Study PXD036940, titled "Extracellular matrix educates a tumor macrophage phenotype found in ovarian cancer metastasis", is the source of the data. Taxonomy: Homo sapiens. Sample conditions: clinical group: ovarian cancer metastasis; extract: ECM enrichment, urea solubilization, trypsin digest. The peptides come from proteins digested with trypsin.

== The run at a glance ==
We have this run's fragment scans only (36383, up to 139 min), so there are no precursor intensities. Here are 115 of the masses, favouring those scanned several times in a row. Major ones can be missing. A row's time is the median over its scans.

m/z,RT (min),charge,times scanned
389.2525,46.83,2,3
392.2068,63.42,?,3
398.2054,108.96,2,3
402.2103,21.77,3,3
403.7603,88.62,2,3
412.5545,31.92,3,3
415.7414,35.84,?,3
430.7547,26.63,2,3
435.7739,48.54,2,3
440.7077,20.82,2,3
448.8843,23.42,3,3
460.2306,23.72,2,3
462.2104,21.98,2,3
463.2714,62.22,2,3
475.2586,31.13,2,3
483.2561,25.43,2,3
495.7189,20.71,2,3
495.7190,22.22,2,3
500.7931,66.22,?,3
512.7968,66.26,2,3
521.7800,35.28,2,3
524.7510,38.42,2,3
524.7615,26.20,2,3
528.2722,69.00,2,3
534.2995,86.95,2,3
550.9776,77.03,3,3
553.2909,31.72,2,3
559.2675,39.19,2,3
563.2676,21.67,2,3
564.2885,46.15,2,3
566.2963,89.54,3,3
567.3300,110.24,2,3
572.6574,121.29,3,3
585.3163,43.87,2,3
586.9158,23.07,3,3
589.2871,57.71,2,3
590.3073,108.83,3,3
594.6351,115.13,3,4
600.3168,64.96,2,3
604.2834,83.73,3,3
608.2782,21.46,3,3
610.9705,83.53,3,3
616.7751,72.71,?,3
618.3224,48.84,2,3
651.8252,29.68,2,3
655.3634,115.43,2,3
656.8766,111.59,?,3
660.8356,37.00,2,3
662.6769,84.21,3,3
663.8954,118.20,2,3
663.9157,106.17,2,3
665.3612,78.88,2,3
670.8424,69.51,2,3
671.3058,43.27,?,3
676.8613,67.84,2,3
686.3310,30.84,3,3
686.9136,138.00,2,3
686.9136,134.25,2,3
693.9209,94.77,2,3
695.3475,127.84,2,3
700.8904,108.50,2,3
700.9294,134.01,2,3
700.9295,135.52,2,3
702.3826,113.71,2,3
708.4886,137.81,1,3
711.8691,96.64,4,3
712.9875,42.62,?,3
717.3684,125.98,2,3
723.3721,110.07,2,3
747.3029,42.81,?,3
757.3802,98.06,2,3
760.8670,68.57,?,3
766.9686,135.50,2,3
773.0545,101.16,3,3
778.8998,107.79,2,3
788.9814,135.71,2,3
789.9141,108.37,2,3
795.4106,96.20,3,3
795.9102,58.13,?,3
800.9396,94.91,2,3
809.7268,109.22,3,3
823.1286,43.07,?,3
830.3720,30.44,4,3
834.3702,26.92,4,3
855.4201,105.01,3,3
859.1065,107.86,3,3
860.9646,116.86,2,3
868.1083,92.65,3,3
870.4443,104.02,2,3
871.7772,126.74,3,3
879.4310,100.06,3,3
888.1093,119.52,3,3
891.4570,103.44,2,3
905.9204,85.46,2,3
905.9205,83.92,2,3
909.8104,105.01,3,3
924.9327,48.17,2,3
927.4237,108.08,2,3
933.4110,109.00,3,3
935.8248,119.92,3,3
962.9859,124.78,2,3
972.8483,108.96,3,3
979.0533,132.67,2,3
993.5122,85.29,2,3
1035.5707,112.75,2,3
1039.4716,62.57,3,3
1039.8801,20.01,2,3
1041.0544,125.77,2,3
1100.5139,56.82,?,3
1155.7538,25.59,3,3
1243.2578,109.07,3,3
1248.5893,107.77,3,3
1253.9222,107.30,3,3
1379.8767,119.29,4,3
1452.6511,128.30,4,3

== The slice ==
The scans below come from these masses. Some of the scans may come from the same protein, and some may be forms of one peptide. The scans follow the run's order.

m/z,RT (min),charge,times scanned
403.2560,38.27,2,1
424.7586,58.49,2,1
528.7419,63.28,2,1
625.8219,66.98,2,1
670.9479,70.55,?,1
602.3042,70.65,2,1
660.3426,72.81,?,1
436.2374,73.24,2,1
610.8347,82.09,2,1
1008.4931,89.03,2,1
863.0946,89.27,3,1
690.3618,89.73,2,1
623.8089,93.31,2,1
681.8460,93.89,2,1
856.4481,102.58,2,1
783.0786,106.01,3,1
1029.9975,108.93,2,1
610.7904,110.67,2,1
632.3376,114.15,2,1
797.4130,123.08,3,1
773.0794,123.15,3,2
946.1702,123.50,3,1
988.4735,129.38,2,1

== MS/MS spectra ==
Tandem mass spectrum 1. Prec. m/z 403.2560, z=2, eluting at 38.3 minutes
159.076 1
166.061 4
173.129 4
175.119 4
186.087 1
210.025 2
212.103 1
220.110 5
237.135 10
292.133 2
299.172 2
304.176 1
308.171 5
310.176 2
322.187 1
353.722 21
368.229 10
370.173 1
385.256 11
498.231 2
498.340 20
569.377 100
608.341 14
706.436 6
ID: VHAIPLR, probability 99%
Protein: Guanine nucleotide-binding protein G(I)/G(S)/G(T) subunit beta-1 (GNB1, P62873) (or a close relative)
Fragment annotation: y1 = 175.119, b2 = 237.135, b3 = 308.171, int HAI = 322.187, y6^2+ = 353.722, y3-NH3 = 368.229, y3 = 385.256, y4 = 498.340, y5 = 569.377, y6 = 706.436

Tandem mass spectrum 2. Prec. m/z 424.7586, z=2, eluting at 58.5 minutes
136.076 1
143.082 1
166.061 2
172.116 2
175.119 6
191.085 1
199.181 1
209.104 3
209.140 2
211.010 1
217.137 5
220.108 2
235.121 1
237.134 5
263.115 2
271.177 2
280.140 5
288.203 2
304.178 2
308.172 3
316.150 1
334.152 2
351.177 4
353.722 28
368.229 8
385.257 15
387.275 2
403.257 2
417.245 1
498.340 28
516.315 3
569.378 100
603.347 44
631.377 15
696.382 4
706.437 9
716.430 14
Against scan 1, the neutral mass is about 43.01 Da heavier. The peaks in common include that scan's y1, y3, y4, y5, y6 and y6^2+. Moved by the same mass: scan 1's b2 to 280.140, b3 to 351.177.
ID: (+43.01)-VHAIPLR, probability 90%
Protein: Guanine nucleotide-binding protein G(I)/G(S)/G(T) subunit beta-1 (GNB1, P62873) (or a close relative)
Fragment annotation: b1 = 143.082, y1 = 175.119, int HA = 209.104, y2-NH3 = 271.177, b2 = 280.140, y2 = 288.203, b3 = 351.177, y6^2+ = 353.722, y3-NH3 = 368.229, y3 = 385.257, y4 = 498.340, y5 = 569.378, y6 = 706.437

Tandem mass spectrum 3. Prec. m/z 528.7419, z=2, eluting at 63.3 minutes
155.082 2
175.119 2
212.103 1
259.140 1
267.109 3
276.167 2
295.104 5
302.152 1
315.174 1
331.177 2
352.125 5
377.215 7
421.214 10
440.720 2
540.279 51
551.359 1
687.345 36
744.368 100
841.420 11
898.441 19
ID: (+43.01)-DGPGFYTTR, probability 85%
Protein: Trifunctional enzyme subunit alpha, mitochondrial (HADHA, P40939)
Fragment annotation: int GP = 155.082, y1 = 175.119, int GPG = 212.103, y2-NH3 = 259.140, y2 = 276.167, b3-H2O = 295.104, int PGF = 302.152, b4-H2O = 352.125, y3 = 377.215, y7^2+ = 421.214, y8-H2O^2+ = 440.720, y4 = 540.279, y5 = 687.345, y6 = 744.368, y7 = 841.420, y8 = 898.441

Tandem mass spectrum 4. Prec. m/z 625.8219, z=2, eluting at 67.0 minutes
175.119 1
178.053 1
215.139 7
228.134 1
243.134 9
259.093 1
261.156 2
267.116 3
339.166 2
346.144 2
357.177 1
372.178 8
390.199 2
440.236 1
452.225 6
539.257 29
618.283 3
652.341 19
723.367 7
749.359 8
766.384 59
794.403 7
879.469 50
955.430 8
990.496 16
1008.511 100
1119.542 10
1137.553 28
ID: LEELNLSYNR, probability 99%
Protein: Podocan (PODN, Q7Z5L7)
Fragment annotation: y1 = 175.119, a2 = 215.139, int LN = 228.134, b2 = 243.134, int EE = 259.093, int ELN-H2O = 339.166, int ELN = 357.177, b3 = 372.178, y7^2+ = 440.236, y3 = 452.225, y4 = 539.257, y5 = 652.341, y6-NH3 = 749.359, y6 = 766.384, y7 = 879.469, y8-H2O = 990.496, y8 = 1008.511, y9-H2O = 1119.542, y9 = 1137.553

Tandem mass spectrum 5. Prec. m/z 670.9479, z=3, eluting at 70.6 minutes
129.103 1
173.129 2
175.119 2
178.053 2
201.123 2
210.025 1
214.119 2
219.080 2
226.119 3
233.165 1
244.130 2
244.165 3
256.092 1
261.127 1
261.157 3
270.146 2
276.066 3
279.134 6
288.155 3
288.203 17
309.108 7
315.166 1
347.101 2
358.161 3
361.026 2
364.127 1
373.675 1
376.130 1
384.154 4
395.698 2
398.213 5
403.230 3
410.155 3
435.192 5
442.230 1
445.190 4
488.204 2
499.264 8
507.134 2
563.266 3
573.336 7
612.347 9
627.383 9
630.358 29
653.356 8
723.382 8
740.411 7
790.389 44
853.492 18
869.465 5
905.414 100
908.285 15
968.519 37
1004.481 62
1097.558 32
ID: DC(+57.02)AC(+57.02)SQEGVVDC(+57.02)GGIDLR, probability 99%
Protein: Podocan (PODN, Q7Z5L7)
Fragment annotation: y1 = 175.119, b2 = 276.066, y2 = 288.203, b3 = 347.101, int C(+57.02)SQ = 376.130, y7^2+ = 395.698, y3 = 403.230, b4 = 507.134, y5 = 573.336, y6-H2O = 612.347, y6 = 630.358, y7 = 790.389, y8 = 905.414, b8 = 908.285, y9 = 1004.481

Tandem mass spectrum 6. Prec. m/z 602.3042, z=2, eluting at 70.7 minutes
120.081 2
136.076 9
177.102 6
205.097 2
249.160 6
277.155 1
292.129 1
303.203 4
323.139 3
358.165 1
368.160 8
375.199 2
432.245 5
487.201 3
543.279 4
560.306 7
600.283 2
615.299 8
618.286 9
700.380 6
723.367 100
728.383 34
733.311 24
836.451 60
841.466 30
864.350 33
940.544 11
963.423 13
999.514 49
ID: GFYIYQEGVK, probability 99%
Protein: Trifunctional enzyme subunit alpha, mitochondrial (HADHA, P40939)
Fragment annotation: imm. F = 120.081, imm. Y = 136.076, a2 = 177.102, b2 = 205.097, int YI-CO = 249.160, int YI = 277.155, int YQ = 292.129, y3 = 303.203, b3 = 368.160, y4 = 432.245, y5-NH3 = 543.279, y5 = 560.306, y6 = 723.367, y7 = 836.451, y8 = 999.514

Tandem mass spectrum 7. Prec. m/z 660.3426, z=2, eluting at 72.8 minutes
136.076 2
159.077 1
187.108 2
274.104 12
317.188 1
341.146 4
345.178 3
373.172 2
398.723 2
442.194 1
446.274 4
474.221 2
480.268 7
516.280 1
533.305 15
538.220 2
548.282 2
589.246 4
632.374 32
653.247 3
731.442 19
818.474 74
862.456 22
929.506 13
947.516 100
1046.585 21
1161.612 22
ID: SADVESVVSGTLR, probability 99%
Protein: Delta-1-pyrroline-5-carboxylate dehydrogenase, mitochondrial (ALDH4A1, P30038)
Fragment annotation: b2 = 159.077, int SV = 187.108, b3 = 274.104, a4 = 345.178, b4 = 373.172, y4 = 446.274, y5-NH3 = 516.280, y5 = 533.305, b6 = 589.246, y6 = 632.374, y7 = 731.442, y8 = 818.474, y9-H2O = 929.506, y9 = 947.516, y10 = 1046.585, y11 = 1161.612

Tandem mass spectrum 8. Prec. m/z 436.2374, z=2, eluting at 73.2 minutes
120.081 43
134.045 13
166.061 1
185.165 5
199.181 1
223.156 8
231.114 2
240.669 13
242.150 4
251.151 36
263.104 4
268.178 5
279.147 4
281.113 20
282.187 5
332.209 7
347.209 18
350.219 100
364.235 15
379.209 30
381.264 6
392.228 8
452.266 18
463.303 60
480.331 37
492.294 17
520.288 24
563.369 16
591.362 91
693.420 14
ID: HLIQVDF, probability 90%
Protein: E3 ubiquitin-protein ligase RNF213 (RNF213, Q63HN8)
Fragment annotation: imm. F = 120.081, a2 = 223.156, b2 = 251.151, y2-H2O = 263.104, y2 = 281.113, b3 = 364.235, b4 = 492.294, a5 = 563.369, b5 = 591.362

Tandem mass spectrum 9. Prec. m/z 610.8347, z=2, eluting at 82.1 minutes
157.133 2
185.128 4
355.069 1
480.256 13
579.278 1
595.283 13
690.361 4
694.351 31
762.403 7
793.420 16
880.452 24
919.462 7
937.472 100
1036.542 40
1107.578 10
ID: LAVGSVVDSAFR, probability 99%
Protein: Podocan (PODN, Q7Z5L7)
Fragment annotation: a2 = 157.133, b2 = 185.128, y4 = 480.256, y5 = 595.283, y6 = 694.351, y7 = 793.420, y8 = 880.452, y9-H2O = 919.462, y9 = 937.472, y10 = 1036.542, y11 = 1107.578

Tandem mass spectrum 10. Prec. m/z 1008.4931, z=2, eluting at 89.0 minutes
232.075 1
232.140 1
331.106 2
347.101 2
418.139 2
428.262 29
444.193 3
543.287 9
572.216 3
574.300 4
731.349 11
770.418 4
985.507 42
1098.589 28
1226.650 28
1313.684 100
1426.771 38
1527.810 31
ID: AC(+57.02)ADATLSQITNNIDPVGR, probability 98%
Protein: Guanine nucleotide-binding protein G(I)/G(S)/G(T) subunit beta-1 (GNB1, P62873)
Fragment annotation: b2 = 232.075, y2 = 232.140, int C(+57.02)AD = 347.101, b4 = 418.139, y4 = 428.262, y5 = 543.287, b6-H2O = 572.216, y7 = 770.418, y9 = 985.507, y10 = 1098.589, y11 = 1226.650, y12 = 1313.684, y13 = 1426.771, y14 = 1527.810

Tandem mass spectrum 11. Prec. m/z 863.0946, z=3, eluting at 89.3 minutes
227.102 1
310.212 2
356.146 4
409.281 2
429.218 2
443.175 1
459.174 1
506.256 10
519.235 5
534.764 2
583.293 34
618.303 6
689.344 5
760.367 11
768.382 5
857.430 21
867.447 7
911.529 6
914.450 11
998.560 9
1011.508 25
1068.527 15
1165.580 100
ID: AEEEPVLVLSPEEPGPGPAAVSC(+57.02)PR, probability 99%
Protein: Podocan (PODN, Q7Z5L7)
Fragment annotation: int EP = 227.102, int PVL = 310.212, int EEP = 356.146, int PVLV = 409.281, y8^2+ = 429.218, int SPEE = 443.175, b4 = 459.174, y10^2+ = 506.256, y4 = 519.235, y11^2+ = 534.764, y12^2+ = 583.293, y5 = 618.303, y6 = 689.344, b7 = 768.382, y8 = 857.430, b8 = 867.447, y9 = 914.450, y10 = 1011.508, y11 = 1068.527, y12 = 1165.580

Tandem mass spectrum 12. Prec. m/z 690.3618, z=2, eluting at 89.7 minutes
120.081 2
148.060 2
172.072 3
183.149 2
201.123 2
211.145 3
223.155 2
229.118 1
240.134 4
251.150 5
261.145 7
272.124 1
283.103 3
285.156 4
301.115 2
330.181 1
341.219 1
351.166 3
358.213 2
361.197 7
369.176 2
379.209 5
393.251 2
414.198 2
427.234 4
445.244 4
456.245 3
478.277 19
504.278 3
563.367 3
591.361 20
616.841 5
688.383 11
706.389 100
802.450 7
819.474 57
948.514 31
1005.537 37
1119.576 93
ID: HLQVLDIEGNLE, probability 99%
Protein: Podocan (PODN, Q7Z5L7)
Fragment annotation: y1 = 148.060, int GN = 172.072, int LD-CO = 201.123, a2 = 223.155, int LD = 229.118, b2 = 251.150, y2 = 261.145, int EGN-H2O = 283.103, int GNL = 285.156, int EGN = 301.115, int LQV = 341.219, b3-H2O = 361.197, b3 = 379.209, y4-H2O = 414.198, int QVLD = 456.245, b4 = 478.277, a5 = 563.367, b5 = 591.361, b11^2+ = 616.841, b6-H2O = 688.383, b6 = 706.389, b7-NH3 = 802.450, b7 = 819.474, b8 = 948.514, b9 = 1005.537, b10 = 1119.576

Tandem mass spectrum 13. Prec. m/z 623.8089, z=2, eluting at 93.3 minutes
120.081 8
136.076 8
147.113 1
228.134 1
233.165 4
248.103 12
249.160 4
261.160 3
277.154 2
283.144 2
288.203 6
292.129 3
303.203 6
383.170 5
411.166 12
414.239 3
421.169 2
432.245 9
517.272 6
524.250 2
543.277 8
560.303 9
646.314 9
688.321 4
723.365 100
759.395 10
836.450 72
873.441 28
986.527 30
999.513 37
Compared with scan 6, this peptide measures about 43.01 Da heavier. The peaks in common include scan 6's y3, y4, y5, y6, y7 and y8. Shifted by that mass: scan 6's b2 to 248.103, b3 to 411.166.
ID: (+43.01)-GFYIYQEGVK, probability 85%
Protein: Trifunctional enzyme subunit alpha, mitochondrial (HADHA, P40939)
Fragment annotation: imm. F = 120.081, imm. Y = 136.076, y1 = 147.113, b2 = 248.103, int YI-CO = 249.160, int YI = 277.154, int YQ = 292.129, y3 = 303.203, a3 = 383.170, b3 = 411.166, y4-H2O = 414.239, int YQE = 421.169, y4 = 432.245, b4 = 524.250, y5-NH3 = 543.277, y5 = 560.303, y6 = 723.365, y7 = 836.450, y8 = 999.513

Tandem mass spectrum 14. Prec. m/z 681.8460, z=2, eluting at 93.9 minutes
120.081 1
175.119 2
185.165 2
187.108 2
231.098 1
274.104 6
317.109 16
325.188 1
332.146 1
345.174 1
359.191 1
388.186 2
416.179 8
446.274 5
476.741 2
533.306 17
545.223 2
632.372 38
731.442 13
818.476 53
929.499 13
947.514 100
Relative to scan 7, the neutral mass is about 43.01 Da heavier. Shared peaks include that scan's y4, y5, y6, y7, y8 and y9. Shifted by that mass: that scan's b3 to 317.109, b4 to 416.179.
ID: (+43.01)-SADVESVVSGTLR, probability 85%
Protein: Delta-1-pyrroline-5-carboxylate dehydrogenase, mitochondrial (ALDH4A1, P30038)
Fragment annotation: y1 = 175.119, int SV = 187.108, b3 = 317.109, int SGTL = 359.191, a4 = 388.186, b4 = 416.179, y4 = 446.274, y5 = 533.306, b5 = 545.223, y6 = 632.372, y7 = 731.442, y8 = 818.476, y9-H2O = 929.499, y9 = 947.514

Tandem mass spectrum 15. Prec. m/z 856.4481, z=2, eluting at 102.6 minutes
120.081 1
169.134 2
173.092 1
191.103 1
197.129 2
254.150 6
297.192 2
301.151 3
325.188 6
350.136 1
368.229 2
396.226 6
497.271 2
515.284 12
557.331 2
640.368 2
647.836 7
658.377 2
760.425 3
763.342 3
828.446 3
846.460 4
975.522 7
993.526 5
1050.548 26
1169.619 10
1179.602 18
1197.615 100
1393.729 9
ID: KLDSLTTSFGFPVGAAT, probability 99%
Protein: Trifunctional enzyme subunit alpha, mitochondrial (HADHA, P40939)
Fragment annotation: imm. F = 120.081, int PV-CO = 169.134, y2-H2O = 173.092, y2 = 191.103, int PV = 197.129, int PVG = 254.150, y4-H2O = 301.151, int PVGA = 325.188, int PVGAA = 396.226, b9^2+ = 497.271, y6 = 515.284, b5 = 557.331, b6-H2O = 640.368, b12^2+ = 647.836, b6 = 658.377, b8-H2O = 828.446, b8 = 846.460, b9-H2O = 975.522, b9 = 993.526, b10 = 1050.548, a11 = 1169.619, b11-H2O = 1179.602, b11 = 1197.615, b13 = 1393.729

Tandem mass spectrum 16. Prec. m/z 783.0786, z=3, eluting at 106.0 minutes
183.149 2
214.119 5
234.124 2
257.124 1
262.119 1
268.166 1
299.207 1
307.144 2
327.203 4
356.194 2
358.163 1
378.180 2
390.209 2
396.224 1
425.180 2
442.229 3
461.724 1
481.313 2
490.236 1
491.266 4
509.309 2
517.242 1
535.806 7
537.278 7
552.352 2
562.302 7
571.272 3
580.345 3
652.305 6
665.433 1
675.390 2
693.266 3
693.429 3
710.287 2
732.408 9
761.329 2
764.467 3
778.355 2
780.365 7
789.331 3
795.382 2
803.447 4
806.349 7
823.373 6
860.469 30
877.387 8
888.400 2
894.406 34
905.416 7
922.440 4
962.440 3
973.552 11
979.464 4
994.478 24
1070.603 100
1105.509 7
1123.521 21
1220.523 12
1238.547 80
ID: NFYGGNGIVGAQVPLGAGIALAC(+57.02)K, probability 99%
Protein: Pyruvate dehydrogenase E1 component subunit alpha, somatic form, mitochondrial (PDHA1, P08559)
Fragment annotation: a2 = 234.124, int GAQ = 257.124, b2 = 262.119, int PLG = 268.166, y2 = 307.144, int GIVG = 327.203, int VGAQ = 356.194, y3 = 378.180, int AQVP = 396.224, b3 = 425.180, y4 = 491.266, int PLGAGI = 509.309, y11^2+ = 535.806, y5 = 562.302, y6 = 675.390, b7-NH3 = 693.266, b7 = 710.287, y7 = 732.408, a8 = 795.382, y8 = 803.447, b8-NH3 = 806.349, b8 = 823.373, y9 = 860.469, b9-NH3 = 905.416, b9 = 922.440, b10-NH3 = 962.440, y10 = 973.552, b10 = 979.464, y11 = 1070.603

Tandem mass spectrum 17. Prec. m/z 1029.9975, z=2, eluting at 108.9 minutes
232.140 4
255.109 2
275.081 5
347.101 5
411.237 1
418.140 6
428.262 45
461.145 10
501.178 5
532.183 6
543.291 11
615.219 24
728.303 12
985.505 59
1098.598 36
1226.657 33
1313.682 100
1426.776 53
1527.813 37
Against scan 10, this peptide measures about 43.01 Da heavier. Recurring here: scan 10's y4, y5, y9, y10, y11, y12, y13 and y14. Shifted by that mass: scan 10's b2 to 275.081, b4 to 461.145.
ID: (+43.01)-AC(+57.02)ADATLSQITNNIDPVGR, probability 80%
Protein: Guanine nucleotide-binding protein G(I)/G(S)/G(T) subunit beta-1 (GNB1, P62873), if the peptide is right
Fragment annotation: y2 = 232.140, b2 = 275.081, int C(+57.02)AD = 347.101, y4-NH3 = 411.237, int C(+57.02)ADA = 418.140, y4 = 428.262, b4 = 461.145, b5 = 532.183, y5 = 543.291, b6-H2O = 615.219, b7-H2O = 728.303, y9 = 985.505, y10 = 1098.598, y11 = 1226.657, y12 = 1313.682, y13 = 1426.776, y14 = 1527.813

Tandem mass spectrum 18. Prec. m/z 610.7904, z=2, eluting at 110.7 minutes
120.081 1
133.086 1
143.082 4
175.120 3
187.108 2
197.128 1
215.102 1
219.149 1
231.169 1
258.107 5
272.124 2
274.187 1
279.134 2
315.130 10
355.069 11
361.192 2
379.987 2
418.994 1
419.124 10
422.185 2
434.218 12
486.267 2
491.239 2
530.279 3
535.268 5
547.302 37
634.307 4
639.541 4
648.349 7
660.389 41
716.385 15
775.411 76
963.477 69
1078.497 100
ID: (+43.01)-VDGMDILC(+57.02)VR, probability 85%
Protein: Pyruvate dehydrogenase E1 component subunit alpha, somatic form, mitochondrial (PDHA1, P08559)
Fragment annotation: b1 = 143.082, y1 = 175.120, b2 = 258.107, y2 = 274.187, b3 = 315.130, int DGMD = 419.124, y3 = 434.218, y4-NH3 = 530.279, y4 = 547.302, y5 = 660.389, y6 = 775.411, y8 = 963.477, y9 = 1078.497

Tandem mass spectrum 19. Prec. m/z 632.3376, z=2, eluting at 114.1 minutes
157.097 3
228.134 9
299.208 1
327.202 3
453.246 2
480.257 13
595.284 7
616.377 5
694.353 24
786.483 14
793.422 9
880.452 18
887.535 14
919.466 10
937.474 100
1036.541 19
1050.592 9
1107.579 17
Compared with scan 9, the neutral mass is about 43.01 Da heavier. Recurring here: scan 9's y4, y5, y6, y7, y8, y9, y10 and y11. Moved by the same mass: that scan's b2 to 228.134.
ID: (+43.01)-LAVGSVVDSAFR, probability 90%
Protein: Podocan (PODN, Q7Z5L7)
Fragment annotation: b1 = 157.097, b2 = 228.134, a3 = 299.208, b3 = 327.202, b5-H2O = 453.246, y4 = 480.257, y5 = 595.284, y6 = 694.353, y7 = 793.422, y8 = 880.452, y9-H2O = 919.466, y9 = 937.474, y10 = 1036.541, y11 = 1107.579

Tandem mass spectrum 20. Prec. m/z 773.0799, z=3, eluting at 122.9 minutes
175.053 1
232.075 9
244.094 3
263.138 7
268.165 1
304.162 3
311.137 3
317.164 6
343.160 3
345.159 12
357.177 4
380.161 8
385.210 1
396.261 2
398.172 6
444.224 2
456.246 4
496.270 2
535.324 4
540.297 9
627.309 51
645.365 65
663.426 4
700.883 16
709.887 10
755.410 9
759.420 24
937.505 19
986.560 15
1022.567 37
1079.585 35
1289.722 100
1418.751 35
ID: (+43.01)-MGLVDQLVEPLGPGLKPPEER, probability 85%
Protein: Trifunctional enzyme subunit alpha, mitochondrial (HADHA, P40939)
Fragment annotation: b1 = 175.053, b2 = 232.075, int DQ = 244.094, int PLG = 268.165, y2 = 304.162, a3 = 317.164, int VDQ = 343.160, b3 = 345.159, int DQL = 357.177, int GLVD = 385.210, int PGLK = 396.261, b4 = 444.224, int LVDQ = 456.246, int PLGPGL = 535.324, y10^2+ = 540.297, y5 = 627.309, y12^2+ = 645.365, y13-H2O^2+ = 700.883, y13^2+ = 709.887, y6 = 755.410, y14^2+ = 759.420, y17^2+ = 937.505, y9 = 1022.567, y10 = 1079.585, y12 = 1289.722

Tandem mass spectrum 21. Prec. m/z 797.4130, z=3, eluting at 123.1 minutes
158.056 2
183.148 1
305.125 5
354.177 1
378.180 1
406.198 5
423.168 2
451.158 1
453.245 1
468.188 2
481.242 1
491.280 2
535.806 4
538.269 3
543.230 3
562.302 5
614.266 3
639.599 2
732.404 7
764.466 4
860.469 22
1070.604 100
ID: (+43.01)-NFYGGNGIVGAQVPLGAGIALAC(+57.02)K, probability 40%
Protein: Pyruvate dehydrogenase E1 component subunit alpha, somatic form, mitochondrial (PDHA1, P08559), if the peptide is right
Fragment annotation: b1 = 158.056, b2 = 305.125, y3 = 378.180, b3-NH3 = 451.158, b3 = 468.188, y11^2+ = 535.806, y5 = 562.302, y7 = 732.404, y9 = 860.469, y11 = 1070.604

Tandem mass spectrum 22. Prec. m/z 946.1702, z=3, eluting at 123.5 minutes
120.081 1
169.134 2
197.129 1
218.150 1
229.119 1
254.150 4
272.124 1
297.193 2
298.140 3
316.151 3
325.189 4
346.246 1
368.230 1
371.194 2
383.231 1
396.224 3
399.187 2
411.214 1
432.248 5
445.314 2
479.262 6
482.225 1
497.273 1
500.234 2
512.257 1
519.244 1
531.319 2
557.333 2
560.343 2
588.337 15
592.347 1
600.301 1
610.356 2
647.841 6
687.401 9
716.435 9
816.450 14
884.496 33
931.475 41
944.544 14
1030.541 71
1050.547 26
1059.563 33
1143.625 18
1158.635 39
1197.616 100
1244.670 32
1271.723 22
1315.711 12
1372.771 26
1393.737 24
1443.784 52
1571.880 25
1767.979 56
Relative to scan 15, this peptide measures about 1124.61 Da heavier. The peaks in common include that scan's b5, b9^2+, b10, b11, b12^2+ and b13. Shifted by that mass: that scan's y2 to 1315.711 (y13 here).
ID: KLDSLTTSFGFPVGAATLVDEVGVDVAK, probability 99%
Protein: Trifunctional enzyme subunit alpha, mitochondrial (HADHA, P40939)
Fragment annotation: imm. F = 120.081, int PV-CO = 169.134, int PV = 197.129, y2 = 218.150, int LD = 229.119, int PVG = 254.150, int GVD = 272.124, int LDS-H2O = 298.140, int LDS = 316.151, int PVGA = 325.189, int VGVD = 371.194, int PVGAA = 396.224, y4 = 432.248, b9^2+ = 497.273, y5 = 531.319, b5 = 557.333, y6 = 588.337, b12^2+ = 647.841, y7 = 687.401, y8 = 816.450, y9 = 931.475, y10 = 1030.541, b10 = 1050.547, y11 = 1143.625, b11 = 1197.616, y12 = 1244.670, y13 = 1315.711, b13 = 1393.737, y15 = 1443.784

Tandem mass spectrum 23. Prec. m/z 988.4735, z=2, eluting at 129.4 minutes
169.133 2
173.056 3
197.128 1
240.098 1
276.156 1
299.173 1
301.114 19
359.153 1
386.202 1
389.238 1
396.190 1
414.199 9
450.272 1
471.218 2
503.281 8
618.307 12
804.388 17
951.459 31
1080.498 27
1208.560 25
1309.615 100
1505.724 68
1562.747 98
ID: (+43.01)-EQLGPVTQEFWDNLEK, probability 85%
Protein: Apolipoprotein A-I (APOA1, P02647)
Fragment annotation: int PV-CO = 169.133, b1 = 173.056, int PV = 197.128, y2 = 276.156, int QLG = 299.173, b2 = 301.114, int TQE = 359.153, a3 = 386.202, y3 = 389.238, b3-H2O = 396.190, b3 = 414.199, b4 = 471.218, y4 = 503.281, y5 = 618.307, y6 = 804.388, y7 = 951.459, y8 = 1080.498, y9 = 1208.560, y10 = 1309.615, y12 = 1505.724, y13 = 1562.747

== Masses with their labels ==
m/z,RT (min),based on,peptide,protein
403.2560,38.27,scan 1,VHAIPLR,GNB1 (or a close relative)
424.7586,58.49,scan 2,(+43.01)-VHAIPLR,GNB1 (or a close relative)
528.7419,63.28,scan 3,(+43.01)-DGPGFYTTR,HADHA
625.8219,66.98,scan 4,LEELNLSYNR,PODN
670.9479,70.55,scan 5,DC(+57.02)AC(+57.02)SQEGVVDC(+57.02)GGIDLR,PODN
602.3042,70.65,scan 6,GFYIYQEGVK,HADHA
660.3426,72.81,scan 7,SADVESVVSGTLR,ALDH4A1
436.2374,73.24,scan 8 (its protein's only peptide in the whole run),HLIQVDF,RNF213 (rests on one peptide)
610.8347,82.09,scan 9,LAVGSVVDSAFR,PODN
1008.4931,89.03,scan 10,AC(+57.02)ADATLSQITNNIDPVGR,GNB1
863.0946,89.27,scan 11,AEEEPVLVLSPEEPGPGPAAVSC(+57.02)PR,PODN
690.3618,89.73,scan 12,HLQVLDIEGNLE,PODN
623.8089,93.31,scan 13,(+43.01)-GFYIYQEGVK,HADHA
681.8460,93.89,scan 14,(+43.01)-SADVESVVSGTLR,ALDH4A1
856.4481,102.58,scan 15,KLDSLTTSFGFPVGAAT,HADHA
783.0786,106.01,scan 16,NFYGGNGIVGAQVPLGAGIALAC(+57.02)K,PDHA1
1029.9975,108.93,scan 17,(+43.01)-AC(+57.02)ADATLSQITNNIDPVGR (uncertain),"GNB1, if the peptide is right"
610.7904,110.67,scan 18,(+43.01)-VDGMDILC(+57.02)VR,PDHA1
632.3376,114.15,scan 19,(+43.01)-LAVGSVVDSAFR,PODN
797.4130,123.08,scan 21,(+43.01)-NFYGGNGIVGAQVPLGAGIALAC(+57.02)K (only a guess),"PDHA1, if the peptide is right"
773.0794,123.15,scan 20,(+43.01)-MGLVDQLVEPLGPGLKPPEER,HADHA
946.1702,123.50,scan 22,KLDSLTTSFGFPVGAATLVDEVGVDVAK,HADHA
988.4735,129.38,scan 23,(+43.01)-EQLGPVTQEFWDNLEK,APOA1

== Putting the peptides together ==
- Scans 1, 2 and 10: 2 peptides of Guanine nucleotide-binding protein G(I)/G(S)/G(T) subunit beta-1 (GNB1, P62873). These scans cover residues 24-42 and 90-96 of its 340 residues. 1 of the peptides could also come from a close relative. Scan 17 may belong here too.
- Scans 3, 6, 13, 15, 20 and 22: 5 peptides of Trifunctional enzyme subunit alpha, mitochondrial (HADHA, P40939). These scans cover residues 215-235, 541-549, 570-597 and 635-644 of its 763 residues.
- Scans 4, 5, 9, 11, 12 and 19: 5 peptides of Podocan (PODN, Q7Z5L7). These scans cover residues 46-88, 406-415, 558-569 and 573-584 of its 613 residues.
- Scans 16 and 18: 2 peptides of Pyruvate dehydrogenase E1 component subunit alpha, somatic form, mitochondrial (PDHA1, P08559). These scans cover residues 159-182 and 254-263 of its 390 residues. Scan 21 may belong here too.